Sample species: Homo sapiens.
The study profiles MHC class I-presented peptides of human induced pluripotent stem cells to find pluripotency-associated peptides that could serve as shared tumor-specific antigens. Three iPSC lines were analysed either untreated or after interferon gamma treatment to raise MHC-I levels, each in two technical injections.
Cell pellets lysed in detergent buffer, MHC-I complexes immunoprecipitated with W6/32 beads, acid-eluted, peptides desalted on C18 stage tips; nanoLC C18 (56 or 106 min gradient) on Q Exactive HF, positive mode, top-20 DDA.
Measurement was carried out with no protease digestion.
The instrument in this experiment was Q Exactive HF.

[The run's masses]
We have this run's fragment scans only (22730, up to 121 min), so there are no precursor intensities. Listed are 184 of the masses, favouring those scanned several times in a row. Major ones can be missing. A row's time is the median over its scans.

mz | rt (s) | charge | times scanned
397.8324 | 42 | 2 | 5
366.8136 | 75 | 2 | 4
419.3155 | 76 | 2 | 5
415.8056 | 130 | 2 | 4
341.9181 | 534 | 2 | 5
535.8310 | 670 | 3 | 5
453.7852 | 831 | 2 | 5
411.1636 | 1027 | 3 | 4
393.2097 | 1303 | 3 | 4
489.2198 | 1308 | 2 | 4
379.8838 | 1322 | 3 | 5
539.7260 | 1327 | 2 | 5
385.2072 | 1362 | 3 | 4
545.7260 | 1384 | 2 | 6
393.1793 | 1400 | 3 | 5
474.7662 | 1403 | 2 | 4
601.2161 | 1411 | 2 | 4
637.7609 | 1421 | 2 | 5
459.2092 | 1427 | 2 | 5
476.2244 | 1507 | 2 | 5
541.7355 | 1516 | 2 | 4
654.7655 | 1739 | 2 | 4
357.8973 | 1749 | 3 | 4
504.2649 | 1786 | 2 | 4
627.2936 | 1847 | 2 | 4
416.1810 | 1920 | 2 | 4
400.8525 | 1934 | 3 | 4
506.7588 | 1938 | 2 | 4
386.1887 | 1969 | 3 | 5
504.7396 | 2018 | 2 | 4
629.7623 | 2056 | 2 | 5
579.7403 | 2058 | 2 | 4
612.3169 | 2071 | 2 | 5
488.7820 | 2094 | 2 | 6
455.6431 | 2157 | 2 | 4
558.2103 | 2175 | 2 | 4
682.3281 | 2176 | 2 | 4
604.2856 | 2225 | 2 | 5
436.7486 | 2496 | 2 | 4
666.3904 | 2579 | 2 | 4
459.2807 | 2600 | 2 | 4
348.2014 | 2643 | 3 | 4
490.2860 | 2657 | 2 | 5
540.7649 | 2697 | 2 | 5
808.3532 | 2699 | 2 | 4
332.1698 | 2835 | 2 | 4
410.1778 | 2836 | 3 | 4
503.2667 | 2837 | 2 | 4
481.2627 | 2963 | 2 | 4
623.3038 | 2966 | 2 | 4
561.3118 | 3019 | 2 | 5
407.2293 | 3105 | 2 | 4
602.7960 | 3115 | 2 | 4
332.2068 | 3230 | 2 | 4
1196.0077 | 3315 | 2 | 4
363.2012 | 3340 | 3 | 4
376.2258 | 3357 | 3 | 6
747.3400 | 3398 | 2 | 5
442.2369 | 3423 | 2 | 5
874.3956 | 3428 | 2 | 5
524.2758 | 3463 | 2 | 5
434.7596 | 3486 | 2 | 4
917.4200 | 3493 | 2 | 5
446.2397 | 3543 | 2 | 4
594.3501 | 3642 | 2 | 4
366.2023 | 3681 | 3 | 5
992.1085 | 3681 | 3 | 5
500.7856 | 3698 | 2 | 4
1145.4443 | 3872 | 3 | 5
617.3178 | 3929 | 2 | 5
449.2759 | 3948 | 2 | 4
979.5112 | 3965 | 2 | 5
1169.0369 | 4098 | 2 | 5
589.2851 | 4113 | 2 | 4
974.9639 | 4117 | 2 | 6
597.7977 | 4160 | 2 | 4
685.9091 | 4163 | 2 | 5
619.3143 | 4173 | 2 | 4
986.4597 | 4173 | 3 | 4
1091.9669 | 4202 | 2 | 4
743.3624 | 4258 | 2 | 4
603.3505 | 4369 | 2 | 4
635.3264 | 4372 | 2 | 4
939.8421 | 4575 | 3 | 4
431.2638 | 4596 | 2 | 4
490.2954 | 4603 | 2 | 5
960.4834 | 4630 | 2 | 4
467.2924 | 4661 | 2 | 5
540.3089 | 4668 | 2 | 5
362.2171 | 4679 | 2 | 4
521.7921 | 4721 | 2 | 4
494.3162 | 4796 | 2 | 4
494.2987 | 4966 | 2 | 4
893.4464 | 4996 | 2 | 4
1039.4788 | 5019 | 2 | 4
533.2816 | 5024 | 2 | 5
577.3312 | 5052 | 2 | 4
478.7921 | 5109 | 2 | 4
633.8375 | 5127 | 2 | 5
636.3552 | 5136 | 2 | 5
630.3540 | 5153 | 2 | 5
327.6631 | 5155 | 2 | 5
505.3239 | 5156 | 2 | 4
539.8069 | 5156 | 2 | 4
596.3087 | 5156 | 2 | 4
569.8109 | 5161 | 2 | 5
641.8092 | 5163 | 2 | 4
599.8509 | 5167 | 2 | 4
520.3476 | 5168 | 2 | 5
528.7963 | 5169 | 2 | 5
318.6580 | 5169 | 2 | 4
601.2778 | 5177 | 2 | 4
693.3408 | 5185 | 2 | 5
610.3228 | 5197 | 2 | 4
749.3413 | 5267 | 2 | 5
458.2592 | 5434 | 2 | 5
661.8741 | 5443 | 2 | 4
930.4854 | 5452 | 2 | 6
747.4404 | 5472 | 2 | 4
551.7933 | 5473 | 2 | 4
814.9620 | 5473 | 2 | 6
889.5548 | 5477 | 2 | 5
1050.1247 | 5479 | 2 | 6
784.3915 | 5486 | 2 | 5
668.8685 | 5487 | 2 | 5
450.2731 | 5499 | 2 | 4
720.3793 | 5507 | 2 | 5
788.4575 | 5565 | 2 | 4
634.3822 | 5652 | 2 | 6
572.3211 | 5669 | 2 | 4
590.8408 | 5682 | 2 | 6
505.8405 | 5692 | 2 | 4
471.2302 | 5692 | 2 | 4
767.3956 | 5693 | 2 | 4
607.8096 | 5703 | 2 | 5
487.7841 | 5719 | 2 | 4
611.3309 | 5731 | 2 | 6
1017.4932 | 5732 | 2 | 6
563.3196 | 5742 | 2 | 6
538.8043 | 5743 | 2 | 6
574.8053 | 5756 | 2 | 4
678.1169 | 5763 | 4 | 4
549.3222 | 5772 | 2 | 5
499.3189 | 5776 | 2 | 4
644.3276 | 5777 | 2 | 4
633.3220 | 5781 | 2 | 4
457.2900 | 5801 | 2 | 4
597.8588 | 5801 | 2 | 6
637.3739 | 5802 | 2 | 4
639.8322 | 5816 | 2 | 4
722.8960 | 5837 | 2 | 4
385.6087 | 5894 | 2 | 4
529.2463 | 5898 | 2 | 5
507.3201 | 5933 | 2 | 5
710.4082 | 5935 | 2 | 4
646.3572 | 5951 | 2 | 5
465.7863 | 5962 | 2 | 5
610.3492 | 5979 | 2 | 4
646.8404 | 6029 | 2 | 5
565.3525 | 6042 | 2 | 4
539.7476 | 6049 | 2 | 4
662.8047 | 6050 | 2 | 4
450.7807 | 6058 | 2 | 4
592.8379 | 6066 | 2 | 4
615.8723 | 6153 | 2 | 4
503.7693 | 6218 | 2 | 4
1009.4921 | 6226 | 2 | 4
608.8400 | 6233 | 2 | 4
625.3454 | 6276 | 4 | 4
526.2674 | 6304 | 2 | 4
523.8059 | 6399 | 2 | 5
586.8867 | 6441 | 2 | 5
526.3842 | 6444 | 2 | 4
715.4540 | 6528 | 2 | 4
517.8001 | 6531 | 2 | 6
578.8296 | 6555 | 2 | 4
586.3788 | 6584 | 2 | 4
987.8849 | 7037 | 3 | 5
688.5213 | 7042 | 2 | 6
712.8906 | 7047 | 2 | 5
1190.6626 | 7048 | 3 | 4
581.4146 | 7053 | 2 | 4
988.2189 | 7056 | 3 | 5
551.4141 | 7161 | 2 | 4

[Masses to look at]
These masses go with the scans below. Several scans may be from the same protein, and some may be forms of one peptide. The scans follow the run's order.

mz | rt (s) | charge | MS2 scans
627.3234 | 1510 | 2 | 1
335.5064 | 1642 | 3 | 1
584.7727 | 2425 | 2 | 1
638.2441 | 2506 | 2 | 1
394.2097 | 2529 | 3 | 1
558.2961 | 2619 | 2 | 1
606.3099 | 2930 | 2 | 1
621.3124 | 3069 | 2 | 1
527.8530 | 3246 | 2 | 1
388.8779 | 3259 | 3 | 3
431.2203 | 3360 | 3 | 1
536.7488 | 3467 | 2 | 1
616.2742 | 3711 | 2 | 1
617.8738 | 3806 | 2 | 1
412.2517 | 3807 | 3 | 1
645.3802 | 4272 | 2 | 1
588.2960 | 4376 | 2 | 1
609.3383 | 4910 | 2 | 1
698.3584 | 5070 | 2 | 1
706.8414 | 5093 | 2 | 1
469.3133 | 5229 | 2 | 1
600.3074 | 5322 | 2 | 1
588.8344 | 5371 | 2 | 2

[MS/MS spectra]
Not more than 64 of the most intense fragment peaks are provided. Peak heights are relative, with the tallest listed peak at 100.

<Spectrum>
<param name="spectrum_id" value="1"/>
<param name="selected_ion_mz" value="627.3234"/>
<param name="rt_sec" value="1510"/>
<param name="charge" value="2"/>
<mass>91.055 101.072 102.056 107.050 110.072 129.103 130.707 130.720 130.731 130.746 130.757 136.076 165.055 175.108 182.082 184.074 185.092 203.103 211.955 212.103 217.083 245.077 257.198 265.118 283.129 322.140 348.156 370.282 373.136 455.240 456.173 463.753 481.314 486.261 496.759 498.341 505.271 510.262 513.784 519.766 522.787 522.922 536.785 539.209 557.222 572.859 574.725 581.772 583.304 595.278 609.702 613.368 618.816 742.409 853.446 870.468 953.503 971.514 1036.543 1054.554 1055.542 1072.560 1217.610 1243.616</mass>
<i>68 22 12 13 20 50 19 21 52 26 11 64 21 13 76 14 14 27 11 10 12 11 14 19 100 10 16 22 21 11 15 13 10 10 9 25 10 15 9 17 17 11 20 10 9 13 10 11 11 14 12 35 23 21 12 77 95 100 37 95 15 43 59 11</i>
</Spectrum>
Ion assignments: y1 +Y at 182.082; y2 +T at 283.129; b2 +KK at 257.198; b3 +I at 370.282; b4 +Q at 498.341; b5 +D at 613.368; b6 +E at 742.409; b7 +Q at 870.468; b8 +T at 971.514; b8^2 at 486.261; b9 +T at 1072.560; b9^2 at 536.785; y2-H2O at 265.118; b4-NH3 at 481.314; b7-NH3 at 853.446; b8-H2O at 953.503; b9-H2O at 1054.554; b9-NH3 at 1055.542; prec-NH3^2 at 618.816; TT-CO internal at 175.108; TT-H2O internal at 185.092; TT internal at 203.103; DE-CO internal at 217.083; DE internal at 245.077; QDE internal at 373.136; imm Q at 101.072; imm E at 102.056; imm Y at 136.076
Top candidate: KKIQDEQTTY (confident, 99%)
Source protein: Junctional adhesion molecule C (JAM3, Q9BX67)

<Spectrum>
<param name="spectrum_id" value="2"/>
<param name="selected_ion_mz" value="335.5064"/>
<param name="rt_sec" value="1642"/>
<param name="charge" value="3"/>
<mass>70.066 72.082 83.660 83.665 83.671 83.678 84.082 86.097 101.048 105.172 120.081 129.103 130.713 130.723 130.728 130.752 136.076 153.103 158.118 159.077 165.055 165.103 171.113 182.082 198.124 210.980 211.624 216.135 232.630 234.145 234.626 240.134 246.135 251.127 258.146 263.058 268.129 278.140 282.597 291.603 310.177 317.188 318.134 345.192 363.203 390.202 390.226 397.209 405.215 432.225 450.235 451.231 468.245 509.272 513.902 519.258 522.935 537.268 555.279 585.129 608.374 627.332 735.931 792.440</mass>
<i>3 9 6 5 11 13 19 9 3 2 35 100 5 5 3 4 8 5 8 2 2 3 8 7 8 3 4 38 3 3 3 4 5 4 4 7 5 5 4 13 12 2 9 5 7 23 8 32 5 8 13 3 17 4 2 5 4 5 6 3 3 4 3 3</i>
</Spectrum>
Ion assignments: y1 +Y at 182.082; y2 +K at 310.177; y3 +S at 397.209; y4 +A at 468.245; y4^2 at 234.626; y5 +S at 555.279; y5^2 at 278.140; b2 +SK at 216.135; b3 +F at 363.203; b4 +S at 450.235; b5 +S at 537.268; b2-H2O at 198.124; b3-H2O at 345.192; b4-H2O at 432.225; b5-H2O at 519.258; a5 at 509.272; imm K-NH3 at 84.082; imm F at 120.081; imm Y at 136.076
Top candidate: SKFSSASKY (confident, 99%)
Source protein: Eukaryotic translation initiation factor 4B (EIF4B, P23588)

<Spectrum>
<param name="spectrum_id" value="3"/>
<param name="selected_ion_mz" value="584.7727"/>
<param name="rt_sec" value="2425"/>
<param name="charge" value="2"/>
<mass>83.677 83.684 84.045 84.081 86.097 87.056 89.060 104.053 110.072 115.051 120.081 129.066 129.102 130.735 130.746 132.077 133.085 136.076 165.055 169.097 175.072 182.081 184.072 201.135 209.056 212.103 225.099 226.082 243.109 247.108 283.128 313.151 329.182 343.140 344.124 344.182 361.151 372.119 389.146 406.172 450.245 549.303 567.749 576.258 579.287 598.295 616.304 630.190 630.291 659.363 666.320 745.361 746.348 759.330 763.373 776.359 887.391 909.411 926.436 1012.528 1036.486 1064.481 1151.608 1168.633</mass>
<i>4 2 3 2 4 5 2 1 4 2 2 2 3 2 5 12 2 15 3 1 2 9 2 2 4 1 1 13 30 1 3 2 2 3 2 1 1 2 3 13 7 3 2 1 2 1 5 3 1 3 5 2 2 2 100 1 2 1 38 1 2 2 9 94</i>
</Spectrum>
Ion assignments: y3 +QRF at 450.245; y4 +E at 579.287; y5 +S at 666.320; y6 +P at 763.373; y7 +Y at 926.436; b2 +NQ at 243.109; b3 +Y at 406.172; y6-H2O at 745.361; y6-NH3 at 746.348; y7-NH3 at 909.411; y8-H2O at 1036.486; b2-H2O at 225.099; b2-NH3 at 226.082; b3-NH3 at 389.146; a1 at 87.056; prec-NH3^2 at 576.258; PSEQR internal at 598.295; imm E-H2O at 84.045; imm F at 120.081; imm Y at 136.076
Top candidate: NQYPSEQRF (confident, 99%)
Source protein: ETS translocation variant 5 (ETV5, P41161)

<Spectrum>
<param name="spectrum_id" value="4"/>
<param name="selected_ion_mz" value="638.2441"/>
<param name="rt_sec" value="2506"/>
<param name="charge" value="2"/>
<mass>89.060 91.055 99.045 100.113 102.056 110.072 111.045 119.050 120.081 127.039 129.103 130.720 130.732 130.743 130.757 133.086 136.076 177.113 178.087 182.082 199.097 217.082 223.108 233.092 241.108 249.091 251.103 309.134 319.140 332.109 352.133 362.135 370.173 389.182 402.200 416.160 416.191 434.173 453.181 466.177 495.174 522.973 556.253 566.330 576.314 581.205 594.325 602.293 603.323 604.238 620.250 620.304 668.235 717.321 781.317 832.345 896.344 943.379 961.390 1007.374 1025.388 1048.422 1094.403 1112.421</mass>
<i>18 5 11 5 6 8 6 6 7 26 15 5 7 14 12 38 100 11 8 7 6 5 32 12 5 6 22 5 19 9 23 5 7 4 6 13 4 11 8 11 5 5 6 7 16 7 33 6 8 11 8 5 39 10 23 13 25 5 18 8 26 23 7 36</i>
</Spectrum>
Ion assignments: y1 +Y at 182.082; y2 +H at 319.140; y3 +M[Oxidation] at 466.177; y4 +D at 581.205; y5 +S at 668.235; y6 +L at 781.317; y7 +D at 896.344; y8 +E at 1025.388; y9 +S at 1112.421; b2 +YS at 251.103; b4 +ED at 495.174; b9 at 1094.403; y5-CH4SO at 604.238; y6-CH4SO at 717.321; y7-CH4SO at 832.345; y8-CH4SO at 961.390; y8-H2O at 1007.374; y9-CH4SO at 1048.422; b2-H2O at 233.092; b3-H2O at 362.135; a2 at 223.108; SE internal at 217.082; SED internal at 332.109; imm E at 102.056; imm H at 110.072; imm Y at 136.076
Top candidate: YSEDLSDM[Oxidation]HY (confident, 99%)
Source protein: Intraflagellar transport protein 122 homolog (IFT122, Q9HBG6)

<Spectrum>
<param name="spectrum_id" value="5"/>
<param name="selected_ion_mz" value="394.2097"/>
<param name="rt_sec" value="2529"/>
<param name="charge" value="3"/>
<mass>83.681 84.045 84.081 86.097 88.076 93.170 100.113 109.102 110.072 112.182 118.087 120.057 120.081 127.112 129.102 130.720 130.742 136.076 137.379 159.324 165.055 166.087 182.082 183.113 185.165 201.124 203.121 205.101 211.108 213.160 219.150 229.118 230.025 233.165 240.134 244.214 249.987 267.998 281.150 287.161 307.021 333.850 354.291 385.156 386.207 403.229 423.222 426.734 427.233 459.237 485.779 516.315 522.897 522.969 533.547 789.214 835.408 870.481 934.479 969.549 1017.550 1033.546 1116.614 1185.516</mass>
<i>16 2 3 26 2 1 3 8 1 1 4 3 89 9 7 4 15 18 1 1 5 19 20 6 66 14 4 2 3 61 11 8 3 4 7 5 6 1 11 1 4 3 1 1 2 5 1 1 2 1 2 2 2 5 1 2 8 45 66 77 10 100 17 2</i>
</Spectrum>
Ion assignments: y1 +V at 118.087; y3 +RE at 403.229; y4 +I at 516.315; y8 at 1033.546; b7 at 934.479; y2-H2O at 229.118; y3-NH3 at 386.207; y7-CH4SO at 870.481; y8-CH4SO at 969.549; b7-NH3^2 at 459.237; a2 at 219.150; imm E-H2O at 84.045; imm L/I at 86.097; imm F at 120.081
Top candidate: FVRDM[Oxidation]IREV (confident, 99%)
Source protein: Large ribosomal subunit protein eL36 (RPL36, Q9Y3U8)

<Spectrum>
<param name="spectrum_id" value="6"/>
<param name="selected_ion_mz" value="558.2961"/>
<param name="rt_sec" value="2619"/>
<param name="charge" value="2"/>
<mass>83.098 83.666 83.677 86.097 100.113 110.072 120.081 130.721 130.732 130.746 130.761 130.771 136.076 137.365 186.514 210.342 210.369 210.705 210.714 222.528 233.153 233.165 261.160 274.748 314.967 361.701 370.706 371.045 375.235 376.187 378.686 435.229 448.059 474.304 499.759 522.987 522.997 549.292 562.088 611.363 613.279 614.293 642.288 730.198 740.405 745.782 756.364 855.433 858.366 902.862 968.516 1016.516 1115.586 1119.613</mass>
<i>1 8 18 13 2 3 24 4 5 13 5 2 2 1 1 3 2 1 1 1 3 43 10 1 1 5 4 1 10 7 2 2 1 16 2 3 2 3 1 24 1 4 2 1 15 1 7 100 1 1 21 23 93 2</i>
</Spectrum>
Ion assignments: y3 +TRV at 375.235; y4 +V at 474.304; y5 +H at 611.363; y6 +E at 740.405; y6^2 at 370.706; y7 +D at 855.433; y8 +I at 968.516; b2 +FI at 261.160; b3 +D at 376.187; b5 +EH at 642.288; b8^2 +VTR at 499.759; y6-H2O^2 at 361.701; a2 at 233.165; a5 at 614.293; prec-H2O^2 at 549.292; prec at 1115.586; imm L/I at 86.097; imm H at 110.072; imm F at 120.081
Top candidate: FIDEHVTRV (confident, 99%)
Source protein: IgLON family member 5 (IGLON5, A6NGN9)

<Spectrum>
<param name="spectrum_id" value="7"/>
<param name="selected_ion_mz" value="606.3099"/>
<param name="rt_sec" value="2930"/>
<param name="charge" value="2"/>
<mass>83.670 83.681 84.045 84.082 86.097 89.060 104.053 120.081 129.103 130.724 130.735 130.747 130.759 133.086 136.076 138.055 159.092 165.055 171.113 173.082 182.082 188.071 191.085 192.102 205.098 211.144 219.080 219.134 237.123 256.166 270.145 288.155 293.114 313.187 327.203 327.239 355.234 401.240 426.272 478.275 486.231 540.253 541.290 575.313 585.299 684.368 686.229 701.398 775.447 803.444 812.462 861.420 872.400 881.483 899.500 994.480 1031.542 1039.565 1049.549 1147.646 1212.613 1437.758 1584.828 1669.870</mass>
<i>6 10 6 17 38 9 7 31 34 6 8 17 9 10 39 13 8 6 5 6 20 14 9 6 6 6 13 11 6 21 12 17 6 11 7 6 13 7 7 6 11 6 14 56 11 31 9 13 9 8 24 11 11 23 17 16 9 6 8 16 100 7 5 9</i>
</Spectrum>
Ion assignments: y1 +Y at 182.082; b4 at 486.231; b5 +V at 585.299; b6 +V at 684.368; b7 +K at 812.462; b8 +S at 899.500; b8-H2O at 881.483; imm K-NH3 at 84.082; imm M at 104.053; imm Y at 136.076
Top candidate: RVDDVVKSMY (confident, 99%)
Source protein: Transmembrane protein 98 (TMEM98, Q9Y2Y6)

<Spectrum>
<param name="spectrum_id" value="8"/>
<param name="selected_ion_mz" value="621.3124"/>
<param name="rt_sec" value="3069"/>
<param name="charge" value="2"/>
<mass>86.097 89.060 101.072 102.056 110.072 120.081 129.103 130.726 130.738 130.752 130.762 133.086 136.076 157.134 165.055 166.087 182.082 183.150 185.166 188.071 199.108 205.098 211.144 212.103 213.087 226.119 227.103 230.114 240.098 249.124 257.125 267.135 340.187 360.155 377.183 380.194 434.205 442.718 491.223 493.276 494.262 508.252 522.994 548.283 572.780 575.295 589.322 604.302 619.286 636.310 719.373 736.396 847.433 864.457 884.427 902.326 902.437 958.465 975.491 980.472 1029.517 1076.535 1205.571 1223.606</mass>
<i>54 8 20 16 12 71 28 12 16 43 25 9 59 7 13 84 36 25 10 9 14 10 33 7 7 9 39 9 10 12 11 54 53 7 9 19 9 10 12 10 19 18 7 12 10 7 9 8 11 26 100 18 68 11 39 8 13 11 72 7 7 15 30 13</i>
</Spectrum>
Ion assignments: y1 +F at 166.087; y2 +T at 267.135; y8 at 902.437; b2 +LP at 211.144; b3 +E at 340.187; b5 +PG at 494.262; b7 +PQ at 719.373; b8 +Q at 847.433; b9 +Q at 975.491; b10 +T at 1076.535; y2-H2O at 249.124; y3-H2O at 377.183; y8-H2O at 884.427; b9-NH3 at 958.465; a2 at 183.150; PE-CO internal at 199.108; QT-H2O internal at 212.103; PQ internal at 226.119; PE internal at 227.103; QT internal at 230.114; QQ internal at 257.125; PGPQ internal at 380.194; PGPQQ internal at 508.252; PGPQQQ internal at 636.310; imm L/I at 86.097; imm Q at 101.072; imm E at 102.056; imm F at 120.081
Top candidate: LPEPGPQQQTF (confident, 99%)
Source protein: ETS translocation variant 5 (ETV5, P41161)

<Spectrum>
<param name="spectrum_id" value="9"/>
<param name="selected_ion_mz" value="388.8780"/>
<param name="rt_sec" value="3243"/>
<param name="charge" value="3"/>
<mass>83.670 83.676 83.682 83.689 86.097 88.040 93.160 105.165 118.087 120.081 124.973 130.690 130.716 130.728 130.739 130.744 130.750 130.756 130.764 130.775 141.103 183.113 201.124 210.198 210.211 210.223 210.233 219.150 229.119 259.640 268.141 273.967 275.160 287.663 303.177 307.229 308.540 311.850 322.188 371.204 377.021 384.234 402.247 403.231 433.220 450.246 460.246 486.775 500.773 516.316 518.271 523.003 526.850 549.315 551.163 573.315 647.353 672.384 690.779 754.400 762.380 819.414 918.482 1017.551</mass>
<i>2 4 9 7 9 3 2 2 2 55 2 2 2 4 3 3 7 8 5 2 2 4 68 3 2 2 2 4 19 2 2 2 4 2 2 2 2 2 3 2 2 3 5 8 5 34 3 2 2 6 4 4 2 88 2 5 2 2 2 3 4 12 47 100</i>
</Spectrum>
Relative to scan 5, this peptide measures about 16.00 Da lighter. Shared peaks include scan 5's y1, y3 and y4. Shifted by that mass: scan 5's y8 to 1017.551.
Ion assignments: y1 +V at 118.087; y3 +RE at 403.231; y4 +I at 516.316; y5 +M at 647.353; y6 +D at 762.380; y8 +VR at 1017.551; b4 at 518.271; b4^2 at 259.640; y2-H2O at 229.119; a2 at 219.150; VRD internal at 371.204; imm L/I at 86.097; imm D at 88.040; imm F at 120.081
Top candidate: FVRDMIREV (confident, 99%)
Source protein: Large ribosomal subunit protein eL36 (RPL36, Q9Y3U8)

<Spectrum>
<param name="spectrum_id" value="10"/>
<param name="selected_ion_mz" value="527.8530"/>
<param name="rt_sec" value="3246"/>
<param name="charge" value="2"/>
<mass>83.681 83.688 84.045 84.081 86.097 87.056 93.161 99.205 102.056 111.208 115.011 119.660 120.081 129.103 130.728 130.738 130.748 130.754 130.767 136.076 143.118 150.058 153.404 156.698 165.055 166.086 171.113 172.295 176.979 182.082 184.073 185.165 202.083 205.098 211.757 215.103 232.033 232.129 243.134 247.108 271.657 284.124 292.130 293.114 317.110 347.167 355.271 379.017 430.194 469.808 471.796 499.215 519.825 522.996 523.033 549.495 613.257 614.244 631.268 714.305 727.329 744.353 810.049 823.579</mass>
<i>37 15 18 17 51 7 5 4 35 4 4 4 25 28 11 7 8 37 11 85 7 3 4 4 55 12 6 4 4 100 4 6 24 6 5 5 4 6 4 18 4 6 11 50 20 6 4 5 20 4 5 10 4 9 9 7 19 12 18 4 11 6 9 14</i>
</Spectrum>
Ion assignments: y2 +NV at 232.129; b3 +KLI at 355.271; b7 at 823.579; y2-NH3 at 215.103; imm Q-NH3 at 84.045; imm K-NH3 at 84.081; imm L/I at 86.097; imm N at 87.056
Top candidate: KLIKQVLNV (likely, 80%)
Source protein: Ubiquitin carboxyl-terminal hydrolase 44 (USP44, Q9H0E7), if the peptide is right

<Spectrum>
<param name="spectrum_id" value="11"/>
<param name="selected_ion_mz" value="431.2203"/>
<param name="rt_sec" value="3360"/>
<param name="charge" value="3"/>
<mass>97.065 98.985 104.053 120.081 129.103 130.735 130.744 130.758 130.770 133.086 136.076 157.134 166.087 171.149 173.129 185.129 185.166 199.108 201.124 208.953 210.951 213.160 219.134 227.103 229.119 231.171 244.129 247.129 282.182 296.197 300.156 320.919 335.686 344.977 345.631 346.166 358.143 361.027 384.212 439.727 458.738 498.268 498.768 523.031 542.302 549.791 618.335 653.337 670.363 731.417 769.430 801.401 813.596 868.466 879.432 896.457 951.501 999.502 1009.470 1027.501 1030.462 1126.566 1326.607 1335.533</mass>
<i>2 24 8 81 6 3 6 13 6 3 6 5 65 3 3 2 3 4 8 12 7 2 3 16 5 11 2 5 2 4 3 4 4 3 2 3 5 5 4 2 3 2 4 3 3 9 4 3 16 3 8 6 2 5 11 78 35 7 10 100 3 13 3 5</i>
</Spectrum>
Ion assignments: y1 +F at 166.087; b4 at 542.302; b5 +Q at 670.363; b5^2 at 335.686; b6^2 +P at 384.212; b7 +E at 896.457; b8 +M at 1027.501; b9 +V at 1126.566; b5-NH3 at 653.337; b7-NH3 at 879.432; b7-H2O^2 at 439.727; a7 at 868.466; a8 at 999.502; PE-CO internal at 199.108; PE internal at 227.103; PEM internal at 358.143; imm M at 104.053; imm F at 120.081
Top candidate: KQREQPEMVF (confident, 99%)
Source protein: Protein transport protein Sec24D (SEC24D, O94855)

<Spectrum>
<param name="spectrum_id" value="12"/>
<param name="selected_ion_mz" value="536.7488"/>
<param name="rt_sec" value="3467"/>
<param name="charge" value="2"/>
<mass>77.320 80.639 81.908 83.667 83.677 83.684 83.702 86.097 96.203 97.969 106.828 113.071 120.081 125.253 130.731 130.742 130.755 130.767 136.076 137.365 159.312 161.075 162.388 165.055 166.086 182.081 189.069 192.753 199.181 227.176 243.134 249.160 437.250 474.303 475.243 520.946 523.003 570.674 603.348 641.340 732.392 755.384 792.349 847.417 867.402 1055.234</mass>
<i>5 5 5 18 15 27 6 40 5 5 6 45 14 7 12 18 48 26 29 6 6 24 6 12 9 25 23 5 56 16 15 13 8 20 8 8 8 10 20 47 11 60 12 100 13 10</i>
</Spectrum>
Ion assignments: y1 +Y at 182.081; y3 +RV at 437.250; y5 +GF at 641.340; y6 +N at 755.384; b2 +GM at 189.069; b7 at 792.349; y7-NH3 at 867.402; a2 at 161.075; NGFR internal at 475.243; imm F at 120.081; imm Y at 136.076
Top candidate: GMENGFRVY (confident, 99%)
Source protein: WD repeat domain phosphoinositide-interacting protein 3 (WDR45B, Q5MNZ6)

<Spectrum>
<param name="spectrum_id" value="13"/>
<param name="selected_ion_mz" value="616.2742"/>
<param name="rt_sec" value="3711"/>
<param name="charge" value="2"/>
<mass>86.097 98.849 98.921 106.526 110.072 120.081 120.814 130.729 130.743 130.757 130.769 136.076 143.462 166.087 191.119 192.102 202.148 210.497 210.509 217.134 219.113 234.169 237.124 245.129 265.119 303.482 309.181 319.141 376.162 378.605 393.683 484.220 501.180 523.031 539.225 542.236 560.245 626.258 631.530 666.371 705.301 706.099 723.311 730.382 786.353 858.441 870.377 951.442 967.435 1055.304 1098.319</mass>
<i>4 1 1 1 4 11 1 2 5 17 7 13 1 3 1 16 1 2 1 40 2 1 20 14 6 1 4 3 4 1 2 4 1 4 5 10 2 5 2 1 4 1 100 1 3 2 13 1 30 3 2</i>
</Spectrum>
Ion assignments: y2 +HY at 319.141; y3 +G at 376.162; y4 +Y at 539.225; y5 +S at 626.258; y6 +P at 723.311; y7 +F at 870.377; y8 +P at 967.435; y8^2 at 484.220; b2 +YT at 265.119; y6-H2O at 705.301; a2 at 237.124; PF-CO internal at 217.134; PF internal at 245.129; PSYGH internal at 542.236; imm H at 110.072; imm F at 120.081; imm Y at 136.076
Top candidate: YTPFPSYGHY (confident, 99%)
Source protein: PR domain zinc finger protein 14 (PRDM14, Q9GZV8)

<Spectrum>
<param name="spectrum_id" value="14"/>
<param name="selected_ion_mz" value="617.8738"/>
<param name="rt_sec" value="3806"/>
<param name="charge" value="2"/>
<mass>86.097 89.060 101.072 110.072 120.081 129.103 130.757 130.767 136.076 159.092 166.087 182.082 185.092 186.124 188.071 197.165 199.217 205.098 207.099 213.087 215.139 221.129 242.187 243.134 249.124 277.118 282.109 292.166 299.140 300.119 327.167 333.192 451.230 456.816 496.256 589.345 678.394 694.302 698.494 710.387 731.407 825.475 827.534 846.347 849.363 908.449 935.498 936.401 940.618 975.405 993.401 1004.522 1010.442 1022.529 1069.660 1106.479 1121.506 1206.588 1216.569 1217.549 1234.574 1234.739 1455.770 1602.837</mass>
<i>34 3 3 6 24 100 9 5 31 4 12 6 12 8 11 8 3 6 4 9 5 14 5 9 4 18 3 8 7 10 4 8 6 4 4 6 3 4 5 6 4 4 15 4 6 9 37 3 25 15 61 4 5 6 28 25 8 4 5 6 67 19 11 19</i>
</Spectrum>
Ion assignments: y1 +F at 166.087; b6 at 698.494; b7 +E at 827.534; b8 +I at 940.618; b9 +E at 1069.660; y2-H2O at 277.118; prec at 1234.739; imm L/I at 86.097; imm F at 120.081
Top candidate: KKKTVIEIEF (probable, 90%)
Source protein: WD repeat domain phosphoinositide-interacting protein 3 (WDR45B, Q5MNZ6)
Looks chimeric with: DPSPQTIYKW [z=2] - y1 at 205.098; b2 at 213.087; b3 at 300.119; y2 at 333.192; y3 at 496.256; y5 at 710.387; y7 at 935.498; y8 at 1022.529

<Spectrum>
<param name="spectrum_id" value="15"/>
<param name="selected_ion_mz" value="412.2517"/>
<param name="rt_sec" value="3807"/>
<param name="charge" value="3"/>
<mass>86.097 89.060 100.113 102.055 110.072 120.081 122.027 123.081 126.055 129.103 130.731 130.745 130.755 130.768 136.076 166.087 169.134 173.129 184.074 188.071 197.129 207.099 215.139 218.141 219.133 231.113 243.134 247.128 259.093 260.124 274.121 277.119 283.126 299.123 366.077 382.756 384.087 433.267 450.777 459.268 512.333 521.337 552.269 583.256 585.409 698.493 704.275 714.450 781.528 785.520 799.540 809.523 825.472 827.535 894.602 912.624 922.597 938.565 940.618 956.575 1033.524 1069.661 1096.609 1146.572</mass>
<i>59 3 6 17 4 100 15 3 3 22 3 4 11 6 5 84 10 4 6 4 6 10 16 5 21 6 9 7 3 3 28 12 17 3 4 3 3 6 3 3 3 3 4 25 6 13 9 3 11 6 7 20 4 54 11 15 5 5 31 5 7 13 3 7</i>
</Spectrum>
The same neutral mass as scan 14, in a different charge state and at about the same time. Recurring here: scan 14's b6, b7, b8, b9 and y1.
Ion assignments: y1 +F at 166.087; b2^2 +KK at 129.103; b5 +KTV at 585.409; b6 +I at 698.493; b7 +E at 827.535; b8 +I at 940.618; b9 +E at 1069.661; y2-H2O at 277.119; b7-H2O at 809.523; a7 at 799.540; a8 at 912.624; IE-CO internal at 215.139; IE internal at 243.134; imm L/I at 86.097; imm E at 102.055; imm F at 120.081
Top candidate: KKKTVIEIEF (confident, 99%)
Source protein: WD repeat domain phosphoinositide-interacting protein 3 (WDR45B, Q5MNZ6)

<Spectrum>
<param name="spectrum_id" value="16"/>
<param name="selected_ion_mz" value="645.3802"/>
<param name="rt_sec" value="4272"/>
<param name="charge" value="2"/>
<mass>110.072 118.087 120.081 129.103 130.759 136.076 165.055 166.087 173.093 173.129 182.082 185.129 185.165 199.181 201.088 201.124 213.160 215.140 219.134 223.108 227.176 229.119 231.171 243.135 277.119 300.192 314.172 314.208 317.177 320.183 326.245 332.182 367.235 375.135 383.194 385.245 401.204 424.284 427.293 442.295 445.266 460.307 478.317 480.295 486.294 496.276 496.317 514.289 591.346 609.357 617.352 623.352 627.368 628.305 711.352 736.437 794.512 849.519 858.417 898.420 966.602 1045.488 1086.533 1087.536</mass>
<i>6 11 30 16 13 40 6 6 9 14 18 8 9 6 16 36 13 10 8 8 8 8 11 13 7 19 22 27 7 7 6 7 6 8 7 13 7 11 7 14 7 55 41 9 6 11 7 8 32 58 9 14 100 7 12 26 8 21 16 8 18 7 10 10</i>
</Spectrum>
Ion assignments: no assignments
Top candidate: not identified

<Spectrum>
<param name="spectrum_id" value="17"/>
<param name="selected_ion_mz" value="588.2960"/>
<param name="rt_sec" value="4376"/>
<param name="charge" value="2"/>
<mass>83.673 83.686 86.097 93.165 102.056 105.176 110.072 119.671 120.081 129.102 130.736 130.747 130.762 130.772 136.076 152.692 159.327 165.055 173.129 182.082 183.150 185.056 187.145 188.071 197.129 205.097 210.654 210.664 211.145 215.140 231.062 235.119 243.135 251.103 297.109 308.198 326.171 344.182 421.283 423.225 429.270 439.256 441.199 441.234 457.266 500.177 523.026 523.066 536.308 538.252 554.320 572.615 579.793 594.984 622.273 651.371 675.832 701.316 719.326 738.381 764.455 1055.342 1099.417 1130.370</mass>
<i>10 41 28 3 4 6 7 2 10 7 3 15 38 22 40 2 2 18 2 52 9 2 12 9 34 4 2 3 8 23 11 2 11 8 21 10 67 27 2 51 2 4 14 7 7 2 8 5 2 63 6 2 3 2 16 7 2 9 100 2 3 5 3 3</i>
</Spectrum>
Ion assignments: y1 +Y at 182.082; y2 +D at 297.109; y5 +PLD at 622.273; y6 +P at 719.326; b2 +LT at 215.140; b3 +E at 344.182; b4 +L at 457.266; b5 +P at 554.320; b6 +P at 651.371; b7 +L at 764.455; y6-H2O at 701.316; b2-H2O at 197.129; b3-H2O at 326.171; b4-H2O at 439.256; b5-H2O at 536.308; a2 at 187.145; a4 at 429.270; LP-CO internal at 183.150; LP internal at 211.145; DD internal at 231.062; EL internal at 243.135; LPP internal at 308.198; LPPL internal at 421.283; PPLD internal at 423.225; PLDD internal at 441.199; TELP internal at 441.234; PPLDD internal at 538.252; imm L/I at 86.097; imm E at 102.056; imm Y at 136.076
Top candidate: LTELPPLDDY (confident, 99%)
Source protein: Mothers against decapentaplegic homolog 2 (SMAD2, Q15796)

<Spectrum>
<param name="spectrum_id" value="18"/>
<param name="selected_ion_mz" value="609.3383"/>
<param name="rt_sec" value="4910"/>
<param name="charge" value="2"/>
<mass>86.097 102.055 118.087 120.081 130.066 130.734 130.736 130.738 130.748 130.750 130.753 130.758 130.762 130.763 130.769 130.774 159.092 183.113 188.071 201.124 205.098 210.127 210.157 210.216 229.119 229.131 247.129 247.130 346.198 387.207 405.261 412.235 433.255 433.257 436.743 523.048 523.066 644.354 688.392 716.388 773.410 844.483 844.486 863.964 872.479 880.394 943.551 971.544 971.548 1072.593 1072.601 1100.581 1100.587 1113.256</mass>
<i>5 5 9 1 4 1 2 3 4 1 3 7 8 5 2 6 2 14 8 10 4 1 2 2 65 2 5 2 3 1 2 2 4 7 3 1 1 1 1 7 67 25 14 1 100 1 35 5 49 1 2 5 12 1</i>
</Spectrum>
Ion assignments: y1 +V at 118.087; y2 +E at 247.129; y3 +V at 346.198; b3 +RLY at 433.255; b5 +PW at 716.388; b6 +G at 773.410; b6^2 at 387.207; b7 +V at 872.479; b7^2 at 436.743; b8 +V at 971.548; b9 +E at 1100.587; y2-H2O at 229.119; a3 at 405.261; a5 at 688.392; a7 at 844.483; a8 at 943.551; a9 at 1072.593; imm L/I at 86.097; imm E at 102.055; imm W at 159.092
Top candidate: RLYPWGVVEV (confident, 99%)
Source protein: Septin-2 (SEPTIN2, Q15019)

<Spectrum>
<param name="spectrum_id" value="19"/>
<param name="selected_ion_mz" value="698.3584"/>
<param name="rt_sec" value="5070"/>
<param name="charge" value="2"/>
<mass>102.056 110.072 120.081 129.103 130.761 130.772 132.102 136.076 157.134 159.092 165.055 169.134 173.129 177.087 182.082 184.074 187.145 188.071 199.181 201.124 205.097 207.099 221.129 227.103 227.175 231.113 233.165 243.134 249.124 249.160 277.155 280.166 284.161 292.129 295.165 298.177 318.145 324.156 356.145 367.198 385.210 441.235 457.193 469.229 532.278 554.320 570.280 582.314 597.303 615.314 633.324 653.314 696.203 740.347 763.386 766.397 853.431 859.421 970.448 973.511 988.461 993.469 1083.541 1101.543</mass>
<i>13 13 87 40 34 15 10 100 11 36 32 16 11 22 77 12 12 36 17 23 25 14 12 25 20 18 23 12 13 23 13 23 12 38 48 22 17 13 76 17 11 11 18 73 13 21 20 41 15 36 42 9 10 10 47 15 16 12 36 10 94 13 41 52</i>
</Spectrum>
Ion assignments: y1 +Y at 182.082; y2 +L at 295.165; y6 at 763.386; b2 +FT at 249.124; b5 +SPV at 532.278; b6 +T at 633.324; b8 +PE at 859.421; b9 +E at 988.461; b10 +L at 1101.543; y2-H2O at 277.155; b2-H2O at 231.113; b3-H2O at 318.145; b6-H2O at 615.314; b9-H2O at 970.448; b10-H2O at 1083.541; a2 at 221.129; VT-CO internal at 173.129; LL-CO internal at 199.181; VT internal at 201.124; PE internal at 227.103; LL internal at 227.175; EL internal at 243.134; PVT-H2O internal at 280.166; SPV internal at 284.161; PVT internal at 298.177; PEE internal at 356.145; TSPV internal at 385.210; TPEE internal at 457.193; PEEL internal at 469.229; PEELL internal at 582.314; PVTPEE internal at 653.314; imm E at 102.056; imm F at 120.081; imm Y at 136.076
Top candidate: FTSPVTPEELLY (confident, 99%)
Source protein: Armadillo repeat-containing protein 8 (ARMC8, Q8IUR7)

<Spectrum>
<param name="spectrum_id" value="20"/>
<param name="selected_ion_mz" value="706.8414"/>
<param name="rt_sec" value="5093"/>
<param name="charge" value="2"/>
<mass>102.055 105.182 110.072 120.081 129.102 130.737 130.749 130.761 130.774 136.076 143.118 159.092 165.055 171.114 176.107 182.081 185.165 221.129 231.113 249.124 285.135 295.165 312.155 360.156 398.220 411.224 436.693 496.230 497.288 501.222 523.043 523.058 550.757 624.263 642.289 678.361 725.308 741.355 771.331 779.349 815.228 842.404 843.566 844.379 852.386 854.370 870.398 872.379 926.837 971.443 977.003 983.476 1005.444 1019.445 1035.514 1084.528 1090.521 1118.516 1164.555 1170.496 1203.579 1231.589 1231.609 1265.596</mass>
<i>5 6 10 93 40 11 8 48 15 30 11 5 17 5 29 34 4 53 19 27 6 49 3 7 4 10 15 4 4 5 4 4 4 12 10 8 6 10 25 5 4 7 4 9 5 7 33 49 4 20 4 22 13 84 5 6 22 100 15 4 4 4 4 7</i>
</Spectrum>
Ion assignments: y1 +Y at 182.081; y2 +L at 295.165; y5 +HFV at 678.361; y8 +EDL at 1035.514; y9 +E at 1164.555; y10 +T at 1265.596; b2 +FT at 249.124; b7 at 872.379; b7^2 at 436.693; b8 +F at 1019.445; b9 +V at 1118.516; b10 +L at 1231.609; b2-H2O at 231.113; b3-H2O at 360.156; b7-H2O at 854.370; b8-H2O^2 at 501.222; b9-H2O^2 at 550.757; a2 at 221.129; a7 at 844.379; a9 at 1090.521; HF internal at 285.135; LHF internal at 398.220; LHFV internal at 497.288; imm E at 102.055; imm H at 110.072; imm F at 120.081; imm Y at 136.076
Top candidate: FTEEDLHFVLY (confident, 99%)
Source protein: PR domain zinc finger protein 14 (PRDM14, Q9GZV8)

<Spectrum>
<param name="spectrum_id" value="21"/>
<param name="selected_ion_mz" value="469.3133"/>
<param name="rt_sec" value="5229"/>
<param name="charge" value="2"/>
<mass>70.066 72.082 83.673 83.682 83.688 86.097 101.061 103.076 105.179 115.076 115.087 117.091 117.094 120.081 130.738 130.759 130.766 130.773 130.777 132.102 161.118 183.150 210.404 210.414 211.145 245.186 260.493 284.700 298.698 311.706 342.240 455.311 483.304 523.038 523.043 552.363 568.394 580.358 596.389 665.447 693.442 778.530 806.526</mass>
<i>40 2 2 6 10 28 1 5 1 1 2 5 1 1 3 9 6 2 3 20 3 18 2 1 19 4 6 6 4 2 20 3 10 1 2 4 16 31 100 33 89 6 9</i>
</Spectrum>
Ion assignments: y1 +L at 132.102; y2 +L at 245.186; y3 +P at 342.240; b5 at 483.304; b6 +L at 596.389; b6^2 at 298.698; b7 +P at 693.442; b8 +L at 806.526; a2 at 115.087; a5 at 455.311; a6 at 568.394; a7 at 665.447; a8 at 778.530; LP-CO internal at 183.150; LP internal at 211.145; imm P at 70.066; imm L/I at 86.097
Top candidate: AARALLPLL (confident, 99%)
Source protein: Collagen alpha-1(VI) chain (COL6A1, P12109)

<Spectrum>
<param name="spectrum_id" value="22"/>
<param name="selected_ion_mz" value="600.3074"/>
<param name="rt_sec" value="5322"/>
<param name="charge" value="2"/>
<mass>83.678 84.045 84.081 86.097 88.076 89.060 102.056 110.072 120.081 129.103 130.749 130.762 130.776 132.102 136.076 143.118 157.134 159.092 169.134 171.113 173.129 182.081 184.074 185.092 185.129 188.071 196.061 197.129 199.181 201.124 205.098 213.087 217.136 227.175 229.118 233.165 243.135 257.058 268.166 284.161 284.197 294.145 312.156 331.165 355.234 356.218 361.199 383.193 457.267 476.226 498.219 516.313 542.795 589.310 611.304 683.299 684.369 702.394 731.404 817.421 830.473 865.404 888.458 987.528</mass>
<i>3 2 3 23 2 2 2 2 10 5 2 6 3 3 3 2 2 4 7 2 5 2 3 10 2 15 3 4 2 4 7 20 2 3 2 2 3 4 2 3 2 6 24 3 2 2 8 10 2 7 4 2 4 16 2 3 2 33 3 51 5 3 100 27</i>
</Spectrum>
Ion assignments: y1 +W at 205.098; y2 +R at 361.199; y3 +D at 476.226; y4 +L at 589.310; y5 +L at 702.394; y6 +D at 817.421; y7 +A at 888.458; y8 +V at 987.528; y9^2 +P at 542.795; b2 +DP at 213.087; b3 +V at 312.156; b4 +A at 383.193; b5 +D at 498.219; b6 +L at 611.304; b3-H2O at 294.145; a2 at 185.092; a3 at 284.161; VA-CO internal at 143.118; PV-CO internal at 169.134; VA internal at 171.113; PV internal at 197.129; LL-CO internal at 199.181; DL-CO internal at 201.124; LL internal at 227.175; DL internal at 229.118; PVA internal at 268.166; imm L/I at 86.097; imm W at 159.092
Top candidate: DPVADLLDRW (confident, 99%)
Source protein: CTD small phosphatase-like protein (CTDSPL, O15194)

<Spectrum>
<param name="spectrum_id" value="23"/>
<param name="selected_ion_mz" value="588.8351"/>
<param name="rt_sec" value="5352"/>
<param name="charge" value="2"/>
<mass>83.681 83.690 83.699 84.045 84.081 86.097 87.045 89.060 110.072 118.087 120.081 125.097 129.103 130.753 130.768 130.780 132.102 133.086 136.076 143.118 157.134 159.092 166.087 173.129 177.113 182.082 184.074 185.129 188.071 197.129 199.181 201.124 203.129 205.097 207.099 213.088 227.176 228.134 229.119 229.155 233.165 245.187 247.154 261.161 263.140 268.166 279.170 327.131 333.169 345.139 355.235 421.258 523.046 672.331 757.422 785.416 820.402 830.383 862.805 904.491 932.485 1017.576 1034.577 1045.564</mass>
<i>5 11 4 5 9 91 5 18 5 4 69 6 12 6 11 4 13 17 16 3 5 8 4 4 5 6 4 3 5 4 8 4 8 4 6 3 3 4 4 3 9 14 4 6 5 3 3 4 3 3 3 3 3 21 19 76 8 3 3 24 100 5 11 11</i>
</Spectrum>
Ion assignments: y1 +L at 132.102; y2 +L at 245.187; b6 at 672.331; b7 +I at 785.416; b8 +F at 932.485; b9 +L at 1045.564; y2-H2O at 227.176; a7 at 757.422; a8 at 904.491; a9 at 1017.576; LS-CO internal at 173.129; LS internal at 201.124; IF-CO internal at 233.165; IF internal at 261.161; imm E-H2O at 84.045; imm L/I at 86.097; imm F at 120.081
Top candidate: RLSEEGIFLL (probable, 85%)
Source protein: Protein transport protein Sec24D (SEC24D, O94855)

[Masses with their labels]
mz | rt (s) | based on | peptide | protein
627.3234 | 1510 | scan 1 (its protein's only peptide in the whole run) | KKIQDEQTTY | JAM3 (rests on one peptide)
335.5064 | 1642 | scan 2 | SKFSSASKY | EIF4B
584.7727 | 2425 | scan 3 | NQYPSEQRF | ETV5
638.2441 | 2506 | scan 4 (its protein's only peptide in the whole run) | YSEDLSDM[Oxidation]HY | IFT122 (rests on one peptide)
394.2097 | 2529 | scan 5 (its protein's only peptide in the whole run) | FVRDM[Oxidation]IREV | RPL36 (rests on one peptide)
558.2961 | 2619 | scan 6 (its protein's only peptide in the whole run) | FIDEHVTRV | IGLON5 (rests on one peptide)
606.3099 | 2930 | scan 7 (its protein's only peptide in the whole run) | RVDDVVKSMY | TMEM98 (rests on one peptide)
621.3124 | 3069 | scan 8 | LPEPGPQQQTF | ETV5
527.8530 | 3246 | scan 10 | KLIKQVLNV (uncertain) | USP44, if the peptide is right
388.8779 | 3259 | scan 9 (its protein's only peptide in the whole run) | FVRDMIREV | RPL36 (rests on one peptide)
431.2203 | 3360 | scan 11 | KQREQPEMVF | SEC24D
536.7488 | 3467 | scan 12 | GMENGFRVY | WDR45B
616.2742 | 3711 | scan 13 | YTPFPSYGHY | PRDM14
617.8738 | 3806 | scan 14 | KKKTVIEIEF | WDR45B
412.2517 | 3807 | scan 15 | KKKTVIEIEF | WDR45B
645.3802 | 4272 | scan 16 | unknown | -
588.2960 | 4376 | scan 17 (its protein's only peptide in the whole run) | LTELPPLDDY | SMAD2 (rests on one peptide)
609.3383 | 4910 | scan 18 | RLYPWGVVEV | SEPTIN2
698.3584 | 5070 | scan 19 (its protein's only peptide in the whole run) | FTSPVTPEELLY | ARMC8 (rests on one peptide)
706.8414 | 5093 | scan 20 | FTEEDLHFVLY | PRDM14
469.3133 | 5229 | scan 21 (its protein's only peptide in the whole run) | AARALLPLL | COL6A1 (rests on one peptide)
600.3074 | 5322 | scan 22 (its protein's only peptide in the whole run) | DPVADLLDRW | CTDSPL (rests on one peptide)
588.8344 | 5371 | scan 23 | RLSEEGIFLL | SEC24D

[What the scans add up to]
- Scans 3 and 8: 2 peptides of ETS translocation variant 5 (ETV5, P41161). These scans cover residues 181-191 and 210-218 of its 510 residues.
- Scans 11 and 23: 2 peptides of Protein transport protein Sec24D (SEC24D, O94855). These scans cover residues 912-921 and 991-1000 of its 1032 residues.
- Scans 12, 14 and 15: 2 peptides of WD repeat domain phosphoinositide-interacting protein 3 (WDR45B, Q5MNZ6). These scans cover residues 28-36 and 89-98 of its 344 residues.
- Scans 13 and 20: 2 peptides of PR domain zinc finger protein 14 (PRDM14, Q9GZV8). These scans cover residues 30-39 and 197-207 of its 571 residues.